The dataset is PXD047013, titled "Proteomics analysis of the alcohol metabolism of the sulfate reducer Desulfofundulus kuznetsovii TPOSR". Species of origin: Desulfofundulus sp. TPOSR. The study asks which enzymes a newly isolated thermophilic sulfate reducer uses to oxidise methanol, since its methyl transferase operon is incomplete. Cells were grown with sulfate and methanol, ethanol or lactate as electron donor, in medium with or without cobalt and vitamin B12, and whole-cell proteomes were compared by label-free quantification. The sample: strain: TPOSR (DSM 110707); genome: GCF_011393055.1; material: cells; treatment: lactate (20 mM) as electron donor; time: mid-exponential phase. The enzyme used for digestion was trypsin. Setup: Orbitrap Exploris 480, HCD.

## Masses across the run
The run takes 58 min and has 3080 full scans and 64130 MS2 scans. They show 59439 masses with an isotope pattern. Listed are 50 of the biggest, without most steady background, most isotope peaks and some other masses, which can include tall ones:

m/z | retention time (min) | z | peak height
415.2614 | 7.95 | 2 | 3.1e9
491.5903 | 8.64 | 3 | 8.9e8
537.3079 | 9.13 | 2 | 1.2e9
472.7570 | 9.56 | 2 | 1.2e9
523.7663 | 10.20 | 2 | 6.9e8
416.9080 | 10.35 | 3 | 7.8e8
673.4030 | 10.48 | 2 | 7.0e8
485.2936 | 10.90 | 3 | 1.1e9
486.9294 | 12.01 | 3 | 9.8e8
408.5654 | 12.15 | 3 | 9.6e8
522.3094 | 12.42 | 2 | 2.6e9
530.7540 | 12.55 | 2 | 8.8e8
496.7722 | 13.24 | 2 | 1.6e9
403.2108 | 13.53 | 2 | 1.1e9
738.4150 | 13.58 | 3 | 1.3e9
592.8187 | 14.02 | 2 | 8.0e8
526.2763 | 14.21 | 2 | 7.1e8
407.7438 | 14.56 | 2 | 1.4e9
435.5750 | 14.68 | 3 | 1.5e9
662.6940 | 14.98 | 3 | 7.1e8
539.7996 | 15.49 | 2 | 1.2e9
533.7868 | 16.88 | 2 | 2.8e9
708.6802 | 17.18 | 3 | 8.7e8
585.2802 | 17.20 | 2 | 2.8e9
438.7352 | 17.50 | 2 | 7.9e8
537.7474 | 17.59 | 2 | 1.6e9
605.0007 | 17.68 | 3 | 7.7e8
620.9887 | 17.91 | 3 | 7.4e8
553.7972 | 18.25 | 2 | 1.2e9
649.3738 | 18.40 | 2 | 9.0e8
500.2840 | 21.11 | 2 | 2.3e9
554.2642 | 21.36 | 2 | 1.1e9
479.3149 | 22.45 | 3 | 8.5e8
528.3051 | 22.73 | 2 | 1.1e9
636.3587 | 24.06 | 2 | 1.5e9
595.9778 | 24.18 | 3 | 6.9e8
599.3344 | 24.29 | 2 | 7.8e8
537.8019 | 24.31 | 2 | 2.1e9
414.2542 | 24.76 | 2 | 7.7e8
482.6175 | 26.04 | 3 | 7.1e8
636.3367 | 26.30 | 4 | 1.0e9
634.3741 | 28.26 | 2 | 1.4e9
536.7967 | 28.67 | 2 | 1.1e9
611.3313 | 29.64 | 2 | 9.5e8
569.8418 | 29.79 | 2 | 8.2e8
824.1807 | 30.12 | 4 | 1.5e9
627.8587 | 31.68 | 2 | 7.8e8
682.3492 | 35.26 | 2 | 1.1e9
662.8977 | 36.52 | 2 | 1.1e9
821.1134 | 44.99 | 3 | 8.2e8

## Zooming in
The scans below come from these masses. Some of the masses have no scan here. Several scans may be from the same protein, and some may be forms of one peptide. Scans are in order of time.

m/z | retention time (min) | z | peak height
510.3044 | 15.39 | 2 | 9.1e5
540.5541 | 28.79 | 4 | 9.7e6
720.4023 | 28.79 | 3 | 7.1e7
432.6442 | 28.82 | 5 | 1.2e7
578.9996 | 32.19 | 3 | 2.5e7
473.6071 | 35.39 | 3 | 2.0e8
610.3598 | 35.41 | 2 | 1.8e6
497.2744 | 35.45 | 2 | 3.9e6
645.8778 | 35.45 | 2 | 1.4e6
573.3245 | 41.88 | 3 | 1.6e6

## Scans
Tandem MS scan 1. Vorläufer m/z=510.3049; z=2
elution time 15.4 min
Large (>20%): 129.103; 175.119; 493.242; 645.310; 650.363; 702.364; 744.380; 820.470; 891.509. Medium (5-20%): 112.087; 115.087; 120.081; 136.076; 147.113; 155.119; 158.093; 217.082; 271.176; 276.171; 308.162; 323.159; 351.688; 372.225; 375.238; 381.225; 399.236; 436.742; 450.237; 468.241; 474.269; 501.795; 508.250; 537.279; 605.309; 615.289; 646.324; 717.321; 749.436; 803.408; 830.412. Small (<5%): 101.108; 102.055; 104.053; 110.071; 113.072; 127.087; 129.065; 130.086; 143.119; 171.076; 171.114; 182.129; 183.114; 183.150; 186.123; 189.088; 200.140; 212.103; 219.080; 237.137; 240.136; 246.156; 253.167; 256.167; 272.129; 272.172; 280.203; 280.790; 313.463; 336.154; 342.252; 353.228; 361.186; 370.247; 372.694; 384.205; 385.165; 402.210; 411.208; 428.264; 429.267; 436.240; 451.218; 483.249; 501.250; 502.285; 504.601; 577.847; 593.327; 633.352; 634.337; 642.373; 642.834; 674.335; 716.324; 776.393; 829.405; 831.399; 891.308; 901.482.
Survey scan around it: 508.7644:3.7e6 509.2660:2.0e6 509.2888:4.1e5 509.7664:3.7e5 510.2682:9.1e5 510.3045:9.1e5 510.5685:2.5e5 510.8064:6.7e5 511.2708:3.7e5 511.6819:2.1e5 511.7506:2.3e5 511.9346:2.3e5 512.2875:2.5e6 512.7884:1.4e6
Peak labels: {"y_1": 175.119, "y_4": 537.279, "y_5": 650.363, "y_6": 749.436, "y_7": 820.470, "y_8": 891.509, "b_2": 200.140, "b_3": 271.176, "b_4": 370.247, "y_1-NH3": 158.093, "b_2-H2O": 182.129, "b_2-NH3": 183.114, "b_3-H2O": 253.167, "a_1": 101.108, "a_4": 342.252, "parent-NH3^2+": 501.795, "immonium R-NH3": 112.087, "immonium F": 120.081}
Leading candidate: KAAVLTNFR
Probability: 0.99

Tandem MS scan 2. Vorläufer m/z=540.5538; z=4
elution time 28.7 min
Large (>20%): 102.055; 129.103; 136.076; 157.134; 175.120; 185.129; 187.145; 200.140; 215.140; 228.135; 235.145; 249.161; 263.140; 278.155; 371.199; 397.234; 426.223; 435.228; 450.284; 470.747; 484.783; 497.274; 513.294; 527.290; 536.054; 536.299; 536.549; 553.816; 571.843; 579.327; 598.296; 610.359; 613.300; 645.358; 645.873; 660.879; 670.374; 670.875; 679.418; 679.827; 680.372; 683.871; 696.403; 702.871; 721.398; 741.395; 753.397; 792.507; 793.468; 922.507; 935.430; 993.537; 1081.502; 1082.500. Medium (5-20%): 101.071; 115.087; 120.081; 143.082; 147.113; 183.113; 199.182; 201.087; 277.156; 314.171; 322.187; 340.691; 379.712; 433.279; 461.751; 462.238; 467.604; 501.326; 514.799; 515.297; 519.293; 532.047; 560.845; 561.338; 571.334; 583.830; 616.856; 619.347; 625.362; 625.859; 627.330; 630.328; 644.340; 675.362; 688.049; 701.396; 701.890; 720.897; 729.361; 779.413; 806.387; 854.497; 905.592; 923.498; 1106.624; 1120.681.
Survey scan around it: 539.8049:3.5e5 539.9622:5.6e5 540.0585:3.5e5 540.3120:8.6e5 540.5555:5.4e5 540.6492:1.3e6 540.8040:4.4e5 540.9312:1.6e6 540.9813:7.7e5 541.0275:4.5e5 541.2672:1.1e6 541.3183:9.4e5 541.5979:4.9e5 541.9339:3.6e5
Peak labels: {"y_1": 175.120, "y_2": 322.187, "y_3": 450.284, "y_4": 579.327, "y_5": 680.372, "y_5^2+": 340.691, "y_6": 793.468, "y_6^2+": 397.234, "y_7": 922.507, "y_7^2+": 461.751, "y_8": 993.537, "y_8^2+": 497.274, "y_9": 1106.624, "y_9^2+": 553.816, "y_10^2+": 610.359, "y_11^2+": 645.873, "y_17^3+": 688.049, "b_5": 613.300, "b_6": 741.395, "b_6^2+": 371.199, "b_7^2+": 435.228, "b_8^2+": 470.747, "b_8^3+": 314.171, "b_9^2+": 527.290, "b_10^2+": 583.830, "b_11^2+": 619.347, "b_12^2+": 683.871, "y_12-NH3^2+": 701.396, "b_7-H2O^2+": 426.223, "b_8-NH3^2+": 462.238, "b_12-NH3^2+": 675.362, "parent-H2O^4+": 536.054, "parent-NH3^4+": 536.299, "immonium Q": 101.071, "immonium E": 102.055, "immonium F": 120.081, "parent-NH3^4+ isotope": 536.549}
Leading candidate: PTREEKQAILAELTEKFR
Probability: 0.99

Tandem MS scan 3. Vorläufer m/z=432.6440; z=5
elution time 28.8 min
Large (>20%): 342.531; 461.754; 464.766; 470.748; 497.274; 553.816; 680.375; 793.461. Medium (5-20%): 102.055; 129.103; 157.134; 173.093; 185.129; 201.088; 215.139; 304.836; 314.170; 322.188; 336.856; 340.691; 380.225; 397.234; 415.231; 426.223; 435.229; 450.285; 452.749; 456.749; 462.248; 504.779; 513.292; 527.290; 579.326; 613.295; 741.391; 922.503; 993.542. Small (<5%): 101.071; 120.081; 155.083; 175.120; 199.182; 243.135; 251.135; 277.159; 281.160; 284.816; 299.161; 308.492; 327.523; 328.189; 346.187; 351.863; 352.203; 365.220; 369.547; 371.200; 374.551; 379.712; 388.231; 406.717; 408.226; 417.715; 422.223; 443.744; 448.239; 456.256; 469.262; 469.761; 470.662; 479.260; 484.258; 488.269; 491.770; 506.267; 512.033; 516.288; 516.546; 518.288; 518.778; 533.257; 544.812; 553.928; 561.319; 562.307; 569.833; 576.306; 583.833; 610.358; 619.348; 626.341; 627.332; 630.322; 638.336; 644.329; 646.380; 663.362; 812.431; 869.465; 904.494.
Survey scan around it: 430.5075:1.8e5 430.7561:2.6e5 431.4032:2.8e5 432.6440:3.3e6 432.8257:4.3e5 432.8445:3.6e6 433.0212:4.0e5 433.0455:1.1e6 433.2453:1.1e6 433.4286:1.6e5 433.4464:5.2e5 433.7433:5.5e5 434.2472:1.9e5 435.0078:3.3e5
Same neutral mass as scan 2, in a different charge state and at about the same time. Shared peaks include that scan's y_6, y_6^2+, y_7, y_7^2+, y_8, y_8^2+, y_9^2+ and y_10^2+.
Peak labels: {"y_1": 175.120, "y_2": 322.188, "y_3": 450.285, "y_4": 579.326, "y_5": 680.375, "y_5^2+": 340.691, "y_6": 793.461, "y_6^2+": 397.234, "y_7": 922.503, "y_7^2+": 461.754, "y_8": 993.542, "y_8^2+": 497.274, "y_9^2+": 553.816, "y_9^3+": 369.547, "y_10^2+": 610.358, "b_4": 484.258, "b_5": 613.295, "b_6": 741.391, "b_6^2+": 371.200, "b_7^2+": 435.229, "b_8^2+": 470.748, "b_8^3+": 314.170, "b_9^2+": 527.290, "b_9^3+": 351.863, "b_10^2+": 583.833, "b_11^2+": 619.348, "b_12^3+": 456.256, "y_4-H2O": 561.319, "y_4-H2O^2+": 281.160, "y_6-H2O^2+": 388.231, "y_7-H2O": 904.494, "y_7-H2O^2+": 452.749, "y_8-H2O^2+": 488.269, "y_9-H2O^2+": 544.812, "b_7-H2O^2+": 426.223, "b_9-H2O^2+": 518.288, "b_9-NH3^2+": 518.778, "int AI-CO": 157.134, "int AE-CO": 173.093, "int AI": 185.129, "int AE": 201.088, "int LT": 215.139, "int EL": 243.135, "immonium Q": 101.071, "immonium E": 102.055, "immonium F": 120.081}
Leading candidate: PTREEKQAILAELTEKFR
Probability: 0.99

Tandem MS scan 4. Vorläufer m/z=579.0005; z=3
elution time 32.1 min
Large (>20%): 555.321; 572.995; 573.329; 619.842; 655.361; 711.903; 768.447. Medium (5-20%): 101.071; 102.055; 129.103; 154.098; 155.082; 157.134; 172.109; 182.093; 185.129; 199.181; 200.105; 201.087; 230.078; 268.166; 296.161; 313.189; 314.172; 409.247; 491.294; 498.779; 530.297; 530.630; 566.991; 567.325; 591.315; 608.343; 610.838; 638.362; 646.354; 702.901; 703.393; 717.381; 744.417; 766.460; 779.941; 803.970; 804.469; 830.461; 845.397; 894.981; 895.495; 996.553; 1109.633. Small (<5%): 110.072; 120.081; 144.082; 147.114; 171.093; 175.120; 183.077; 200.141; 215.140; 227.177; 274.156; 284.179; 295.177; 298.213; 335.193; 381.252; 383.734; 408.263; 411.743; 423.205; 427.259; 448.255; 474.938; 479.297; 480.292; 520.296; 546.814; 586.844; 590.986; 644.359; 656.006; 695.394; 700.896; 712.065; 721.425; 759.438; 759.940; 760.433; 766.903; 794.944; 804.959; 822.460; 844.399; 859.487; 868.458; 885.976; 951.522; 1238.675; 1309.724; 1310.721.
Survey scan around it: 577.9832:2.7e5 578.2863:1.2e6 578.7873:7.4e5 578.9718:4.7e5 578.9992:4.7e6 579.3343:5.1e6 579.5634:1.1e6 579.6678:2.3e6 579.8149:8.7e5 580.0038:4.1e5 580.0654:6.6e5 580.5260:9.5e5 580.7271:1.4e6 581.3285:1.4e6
Peak labels: {"y_1": 147.114, "y_3": 335.193, "y_4": 491.294, "y_5": 638.362, "y_6": 766.460, "y_6^2+": 383.734, "y_7": 895.495, "y_7^2+": 448.255, "y_8": 996.553, "y_8^2+": 498.779, "y_9": 1109.633, "y_9^2+": 555.321, "y_10": 1238.675, "y_10^2+": 619.842, "y_11": 1309.724, "y_11^2+": 655.361, "y_12^2+": 711.903, "y_12^3+": 474.938, "y_13^2+": 768.447, "y_14^2+": 803.970, "b_2": 200.105, "b_3": 313.189, "b_12^2+": 700.896, "b_14^2+": 794.944, "y_1-H2O": 129.103, "y_9-NH3^2+": 546.814, "y_10-H2O^2+": 610.838, "y_11-H2O^2+": 646.354, "y_12-H2O^2+": 702.901, "y_12-NH3^2+": 703.393, "y_13-H2O^2+": 759.438, "y_13-NH3^2+": 759.940, "b_2-H2O": 182.093, "b_2-NH3": 183.077, "b_3-H2O": 295.177, "b_3-NH3": 296.161, "b_4-H2O": 408.263, "b_4-NH3": 409.247, "b_5-H2O": 479.297, "b_6-H2O": 608.343, "b_7-H2O": 721.425, "b_9-H2O": 951.522, "a_1": 101.071, "a_2": 172.109, "parent-H2O^3+": 572.995, "parent-NH3^3+": 573.329, "int AI-CO": 157.134, "int AI": 185.129, "int IL-CO": 199.181, "int AE": 201.087, "int LT": 215.140, "int IL": 227.177, "int AIL": 298.213, "int LAE": 314.172, "int ILAE": 427.259, "immonium E": 102.055, "immonium F": 120.081, "y_14^2+ isotope": 804.469, "y_11 isotope": 1310.721}
Leading candidate: QAILAELTEKFRTSK
Probability: 0.99

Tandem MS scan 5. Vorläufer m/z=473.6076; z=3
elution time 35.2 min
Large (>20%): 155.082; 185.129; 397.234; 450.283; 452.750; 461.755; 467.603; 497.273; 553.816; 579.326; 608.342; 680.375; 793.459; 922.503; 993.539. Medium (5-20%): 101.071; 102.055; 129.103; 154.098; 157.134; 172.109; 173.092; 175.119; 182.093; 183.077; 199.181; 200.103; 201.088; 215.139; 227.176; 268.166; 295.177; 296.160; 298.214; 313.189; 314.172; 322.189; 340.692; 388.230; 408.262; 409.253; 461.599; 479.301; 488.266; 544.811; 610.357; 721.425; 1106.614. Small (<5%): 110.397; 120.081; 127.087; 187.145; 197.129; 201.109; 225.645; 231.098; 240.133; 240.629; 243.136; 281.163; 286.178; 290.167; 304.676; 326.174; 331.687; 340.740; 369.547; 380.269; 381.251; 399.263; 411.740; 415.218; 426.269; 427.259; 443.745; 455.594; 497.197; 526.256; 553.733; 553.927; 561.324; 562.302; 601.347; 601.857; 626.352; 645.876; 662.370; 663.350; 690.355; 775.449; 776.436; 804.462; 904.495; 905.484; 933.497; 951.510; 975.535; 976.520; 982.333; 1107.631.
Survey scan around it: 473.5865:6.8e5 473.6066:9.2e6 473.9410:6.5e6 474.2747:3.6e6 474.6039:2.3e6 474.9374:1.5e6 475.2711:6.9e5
Relative to scan 4, the neutral mass is about 316.18 Da lighter. The peaks in common include that scan's b_2 and b_3. Moved by the same mass, divided by the ion's charge: scan 4's y_4 to 175.119 (y_1 here), y_5 to 322.189 (y_2 here), y_6 to 450.283 (y_3 here), y_6^2+ to 225.645 (y_3^2+ here), y_7 to 579.326 (y_4 here).
Peak labels: {"y_1": 175.119, "y_2": 322.189, "y_3": 450.283, "y_3^2+": 225.645, "y_4": 579.326, "y_4^2+": 290.167, "y_5": 680.375, "y_5^2+": 340.692, "y_6": 793.459, "y_6^2+": 397.234, "y_7": 922.503, "y_7^2+": 461.755, "y_8": 993.539, "y_8^2+": 497.273, "y_9": 1106.614, "y_9^2+": 553.816, "y_9^3+": 369.547, "y_10^2+": 610.357, "y_11^2+": 645.876, "b_2": 200.103, "b_3": 313.189, "b_4": 426.269, "b_6": 626.352, "y_4-NH3": 562.302, "y_4-H2O^2+": 281.163, "y_5-H2O": 662.370, "y_5-NH3": 663.350, "y_5-H2O^2+": 331.687, "y_6-H2O": 775.449, "y_6-NH3": 776.436, "y_6-H2O^2+": 388.230, "y_7-H2O": 904.495, "y_7-H2O^2+": 452.750, "y_8-H2O": 975.535, "y_8-NH3": 976.520, "y_8-H2O^2+": 488.266, "y_9-H2O^2+": 544.811, "y_10-H2O^2+": 601.347, "b_2-H2O": 182.093, "b_2-NH3": 183.077, "b_3-H2O": 295.177, "b_3-NH3": 296.160, "b_4-H2O": 408.262, "b_5-H2O": 479.301, "b_6-H2O": 608.342, "b_7-H2O": 721.425, "b_9-H2O": 951.510, "a_1": 101.071, "a_2": 172.109, "parent-H2O^3+": 467.603, "int AI-CO": 157.134, "int AE-CO": 173.092, "int AI": 185.129, "int LT-CO": 187.145, "int LT-H2O": 197.129, "int IL-CO": 199.181, "int AE": 201.088, "int LT": 215.139, "int IL": 227.176, "int TE": 231.098, "int EL": 243.136, "int AIL": 298.214, "int LAE": 314.172, "int AELT": 415.218, "int ILAE": 427.259, "immonium E": 102.055, "immonium F": 120.081, "b_2 isotope": 201.109}
Leading candidate: QAILAELTEKFR
Probability: 0.99

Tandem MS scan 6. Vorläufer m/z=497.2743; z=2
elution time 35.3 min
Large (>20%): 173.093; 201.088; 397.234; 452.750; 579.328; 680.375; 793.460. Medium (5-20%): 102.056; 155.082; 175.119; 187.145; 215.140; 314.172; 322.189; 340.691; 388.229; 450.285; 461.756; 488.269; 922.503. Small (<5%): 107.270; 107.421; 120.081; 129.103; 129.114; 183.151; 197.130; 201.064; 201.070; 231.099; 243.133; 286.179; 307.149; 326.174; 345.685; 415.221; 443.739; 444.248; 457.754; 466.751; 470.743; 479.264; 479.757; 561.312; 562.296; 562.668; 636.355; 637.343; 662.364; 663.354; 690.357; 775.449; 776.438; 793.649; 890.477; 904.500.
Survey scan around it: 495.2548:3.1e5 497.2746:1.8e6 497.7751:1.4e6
Relative to scan 5, the neutral mass is about 425.27 Da lighter. The peaks in common include that scan's y_3, y_4, y_5, y_5^2+, y_6, y_6^2+, y_7 and y_7^2+. Shifted by that mass: scan 5's b_6 to 201.088 (b_2 here).
Peak labels: {"y_1": 175.119, "y_2": 322.189, "y_3": 450.285, "y_4": 579.328, "y_5": 680.375, "y_5^2+": 340.691, "y_6": 793.460, "y_6^2+": 397.234, "y_7": 922.503, "y_7^2+": 461.756, "b_2": 201.088, "b_3": 314.172, "b_4": 415.221, "y_4-H2O": 561.312, "y_4-NH3": 562.296, "y_5-H2O": 662.364, "y_5-NH3": 663.354, "y_6-H2O": 775.449, "y_6-NH3": 776.438, "y_6-H2O^2+": 388.229, "y_7-H2O": 904.500, "y_7-H2O^2+": 452.750, "a_2": 173.093, "a_3": 286.179, "parent-H2O^2+": 488.269, "int LT-CO": 187.145, "int LT-H2O": 197.130, "int LT": 215.140, "int TE": 231.099, "int EL": 243.133, "immonium E": 102.056, "immonium F": 120.081, "immonium R": 129.114}
Leading candidate: AELTEKFR
Probability: 0.99

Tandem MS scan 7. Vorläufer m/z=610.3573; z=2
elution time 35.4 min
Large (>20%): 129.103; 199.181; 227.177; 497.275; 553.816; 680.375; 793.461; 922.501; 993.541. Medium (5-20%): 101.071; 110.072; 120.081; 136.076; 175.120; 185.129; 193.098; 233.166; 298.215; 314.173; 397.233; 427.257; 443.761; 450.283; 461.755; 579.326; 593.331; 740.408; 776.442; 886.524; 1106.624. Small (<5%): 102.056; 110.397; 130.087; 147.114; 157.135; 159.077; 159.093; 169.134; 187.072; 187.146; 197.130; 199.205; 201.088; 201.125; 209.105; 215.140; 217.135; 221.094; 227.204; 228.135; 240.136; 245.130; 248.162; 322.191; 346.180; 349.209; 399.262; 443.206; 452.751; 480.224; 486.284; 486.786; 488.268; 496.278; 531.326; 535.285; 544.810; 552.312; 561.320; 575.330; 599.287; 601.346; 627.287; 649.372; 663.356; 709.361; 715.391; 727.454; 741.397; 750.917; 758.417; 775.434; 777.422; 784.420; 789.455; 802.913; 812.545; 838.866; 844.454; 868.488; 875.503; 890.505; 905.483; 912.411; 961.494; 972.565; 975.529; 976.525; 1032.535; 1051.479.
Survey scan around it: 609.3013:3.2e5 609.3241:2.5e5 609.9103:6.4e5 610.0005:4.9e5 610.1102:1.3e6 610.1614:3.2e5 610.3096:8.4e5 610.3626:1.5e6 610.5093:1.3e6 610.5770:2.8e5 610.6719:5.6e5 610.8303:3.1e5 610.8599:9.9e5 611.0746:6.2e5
Relative to scan 5, the neutral mass is about 199.10 Da lighter. The two peak together, so the shorter may have broken off the longer in the ion source. Recurring here: scan 5's y_6, y_6^2+, y_7, y_7^2+, y_8, y_8^2+, y_9 and y_9^2+. Shifted by that mass: that scan's b_6 to 427.257 (b_4 here).
Peak labels: {"y_1": 175.120, "y_2": 322.191, "y_3": 450.283, "y_4": 579.326, "y_5": 680.375, "y_6": 793.461, "y_6^2+": 397.233, "y_7": 922.501, "y_7^2+": 461.755, "y_8": 993.541, "y_8^2+": 497.275, "y_9": 1106.624, "y_9^2+": 553.816, "b_2": 227.177, "b_3": 298.215, "b_4": 427.257, "y_4-H2O": 561.320, "y_7-NH3": 905.483, "y_7-H2O^2+": 452.751, "y_8-H2O": 975.529, "y_8-H2O^2+": 488.268, "y_9-H2O^2+": 544.810, "a_2": 199.181, "a_4": 399.262, "int LA-CO": 157.135, "int LA": 185.129, "int LT-CO": 187.146, "int LT-H2O": 197.130, "int AE": 201.088, "int LT": 215.140, "int LAE": 314.173, "immonium E": 102.056, "immonium F": 120.081, "y_8-H2O isotope": 976.525}
Leading candidate: ILAELTEKFR
Probability: 0.99

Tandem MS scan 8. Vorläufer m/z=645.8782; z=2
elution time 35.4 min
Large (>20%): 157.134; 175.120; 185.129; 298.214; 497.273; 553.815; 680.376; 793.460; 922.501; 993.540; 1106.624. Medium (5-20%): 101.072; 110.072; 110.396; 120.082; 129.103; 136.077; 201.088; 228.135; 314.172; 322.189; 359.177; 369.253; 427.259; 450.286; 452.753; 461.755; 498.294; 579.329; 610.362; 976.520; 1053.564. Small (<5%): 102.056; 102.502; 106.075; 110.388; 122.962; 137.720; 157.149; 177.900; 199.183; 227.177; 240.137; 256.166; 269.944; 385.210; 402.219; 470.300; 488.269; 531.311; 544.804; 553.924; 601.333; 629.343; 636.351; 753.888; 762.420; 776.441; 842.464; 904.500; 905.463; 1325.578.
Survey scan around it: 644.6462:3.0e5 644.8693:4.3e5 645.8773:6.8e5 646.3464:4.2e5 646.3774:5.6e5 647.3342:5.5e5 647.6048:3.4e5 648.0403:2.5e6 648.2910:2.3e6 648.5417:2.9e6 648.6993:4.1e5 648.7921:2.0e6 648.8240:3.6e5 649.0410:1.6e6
Against scan 7, this peptide measures about 71.04 Da heavier. Recurring here: that scan's y_5, y_6, y_7, y_7^2+, y_8, y_8^2+, y_9 and y_9^2+. Moved by the same mass: that scan's b_2 to 298.214 (b_3 here), b_3 to 369.253 (b_4 here), b_4 to 498.294 (b_5 here).
Peak labels: {"y_1": 175.120, "y_2": 322.189, "y_3": 450.286, "y_4": 579.329, "y_5": 680.376, "y_6": 793.460, "y_7": 922.501, "y_7^2+": 461.755, "y_8": 993.540, "y_8^2+": 497.273, "y_9": 1106.624, "y_9^2+": 553.815, "y_10^2+": 610.362, "b_2": 185.129, "b_3": 298.214, "b_4": 369.253, "b_5": 498.294, "y_6-NH3": 776.441, "y_7-H2O": 904.500, "y_7-H2O^2+": 452.753, "y_8-NH3": 976.520, "y_8-H2O^2+": 488.269, "y_9-H2O^2+": 544.804, "a_2": 157.134, "a_5": 470.300, "int IL-CO": 199.183, "int AE": 201.088, "int IL": 227.177, "int LAE": 314.172, "int ILAE": 427.259, "immonium E": 102.056, "immonium F": 120.082}
Leading candidate: AILAELTEKFR
Probability: 0.99

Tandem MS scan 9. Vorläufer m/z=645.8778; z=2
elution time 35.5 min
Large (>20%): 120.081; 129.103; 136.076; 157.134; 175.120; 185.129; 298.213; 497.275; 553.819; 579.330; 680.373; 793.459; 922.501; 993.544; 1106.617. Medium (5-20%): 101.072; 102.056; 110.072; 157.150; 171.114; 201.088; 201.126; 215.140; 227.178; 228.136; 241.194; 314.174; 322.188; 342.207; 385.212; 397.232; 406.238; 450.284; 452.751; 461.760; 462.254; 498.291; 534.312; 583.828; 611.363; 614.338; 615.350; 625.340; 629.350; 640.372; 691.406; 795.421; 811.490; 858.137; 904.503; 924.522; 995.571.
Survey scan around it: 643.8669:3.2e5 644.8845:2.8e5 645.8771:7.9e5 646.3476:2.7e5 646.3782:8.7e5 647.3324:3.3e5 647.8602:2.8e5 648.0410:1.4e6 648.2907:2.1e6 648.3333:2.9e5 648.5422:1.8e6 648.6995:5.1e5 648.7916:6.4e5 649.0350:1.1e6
Same precursor as scan 8 and at about the same time. The peaks in common include scan 8's y_5, y_6, y_7, y_7^2+, y_8, y_8^2+, y_9 and y_9^2+.
Peak labels: {"y_1": 175.120, "y_2": 322.188, "y_3": 450.284, "y_4": 579.330, "y_5": 680.373, "y_6": 793.459, "y_6^2+": 397.232, "y_7": 922.501, "y_7^2+": 461.760, "y_8": 993.544, "y_8^2+": 497.275, "y_9": 1106.617, "y_9^2+": 553.819, "b_2": 185.129, "b_3": 298.213, "b_5": 498.291, "y_7-H2O": 904.503, "y_7-H2O^2+": 452.751, "a_2": 157.134, "int AE": 201.088, "int LT": 215.140, "int IL": 227.178, "int LAE": 314.174, "immonium E": 102.056, "immonium F": 120.081}
Leading candidate: AILAELTEKFR
Probability: 0.99

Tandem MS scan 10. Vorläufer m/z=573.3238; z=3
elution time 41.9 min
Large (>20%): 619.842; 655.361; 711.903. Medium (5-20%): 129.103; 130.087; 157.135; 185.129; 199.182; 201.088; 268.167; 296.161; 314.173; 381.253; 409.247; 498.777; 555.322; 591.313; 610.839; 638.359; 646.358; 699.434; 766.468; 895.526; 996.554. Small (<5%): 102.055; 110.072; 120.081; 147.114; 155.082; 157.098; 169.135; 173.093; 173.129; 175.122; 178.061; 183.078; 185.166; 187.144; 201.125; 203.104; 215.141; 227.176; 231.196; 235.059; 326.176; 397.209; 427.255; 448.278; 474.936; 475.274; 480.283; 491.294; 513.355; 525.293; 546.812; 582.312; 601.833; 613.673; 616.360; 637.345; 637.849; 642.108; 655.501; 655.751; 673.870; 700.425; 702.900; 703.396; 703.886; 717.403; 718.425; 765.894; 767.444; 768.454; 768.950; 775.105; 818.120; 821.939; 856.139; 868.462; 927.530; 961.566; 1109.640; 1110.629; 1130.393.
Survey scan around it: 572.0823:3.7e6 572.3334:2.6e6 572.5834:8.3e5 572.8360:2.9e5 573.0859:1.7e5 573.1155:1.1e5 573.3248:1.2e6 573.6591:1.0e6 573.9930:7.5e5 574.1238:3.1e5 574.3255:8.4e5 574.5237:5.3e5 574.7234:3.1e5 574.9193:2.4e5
Compared with scan 4, the neutral mass is about 17.03 Da lighter. Shared peaks include that scan's y_8^2+, y_9, y_9^2+, y_10^2+, y_11^2+, y_12^2+, y_12^3+ and y_13^2+. Moved by the same mass: that scan's b_2 to 183.078, b_3 to 296.161.
Peak labels: {"y_1": 147.114, "y_4": 491.294, "y_5": 638.359, "y_6": 766.468, "y_8": 996.554, "y_8^2+": 498.777, "y_9": 1109.640, "y_9^2+": 555.322, "y_10^2+": 619.842, "y_11^2+": 655.361, "y_12^2+": 711.903, "y_12^3+": 474.936, "y_13^2+": 768.454, "b_2": 183.078, "b_3": 296.161, "b_4": 409.247, "b_5": 480.283, "y_1-H2O": 129.103, "y_1-NH3": 130.087, "y_9-NH3^2+": 546.812, "y_10-H2O^2+": 610.839, "y_11-H2O^2+": 646.358, "y_12-H2O^2+": 702.900, "y_12-NH3^2+": 703.396, "b_6-H2O": 591.313, "a_2": 155.082, "a_3": 268.167, "a_4": 381.253, "int AI-CO": 157.135, "int AE-CO": 173.093, "int AI": 185.129, "int LT-CO": 187.144, "int IL-CO": 199.182, "int AE": 201.088, "int LT": 215.141, "int IL": 227.176, "int LAE": 314.173, "int ILAE": 427.255, "immonium E": 102.055, "immonium F": 120.081, "y_12^3+ isotope": 475.274, "y_13^2+ isotope": 768.950}
Leading candidate: (pyro)-QAILAELTEKFRTSK
Probability: 0.99

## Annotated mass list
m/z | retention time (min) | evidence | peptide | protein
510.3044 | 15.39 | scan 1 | KAAVLTNFR | rplJ
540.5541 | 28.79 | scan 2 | PTREEKQAILAELTEKFR | rplJ
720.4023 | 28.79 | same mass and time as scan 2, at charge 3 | PTREEKQAILAELTEKFR | rplJ
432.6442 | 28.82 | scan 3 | PTREEKQAILAELTEKFR | rplJ
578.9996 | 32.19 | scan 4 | QAILAELTEKFRTSK | rplJ
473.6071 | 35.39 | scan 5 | QAILAELTEKFR | rplJ
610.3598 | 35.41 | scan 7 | ILAELTEKFR | rplJ
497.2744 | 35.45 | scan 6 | AELTEKFR | rplJ
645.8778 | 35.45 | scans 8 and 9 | AILAELTEKFR | rplJ
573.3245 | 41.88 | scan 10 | (pyro)-QAILAELTEKFRTSK | rplJ

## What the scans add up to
- Scans 1, 2, 3, 4, 5, 6, 7, 8, 9 and 10: 7 peptides of Large ribosomal subunit protein uL10 (rplJ, A0A1M6LZF4, Desulfofundulus thermosubterraneus). These scans cover residues 2-30 of its 177 residues.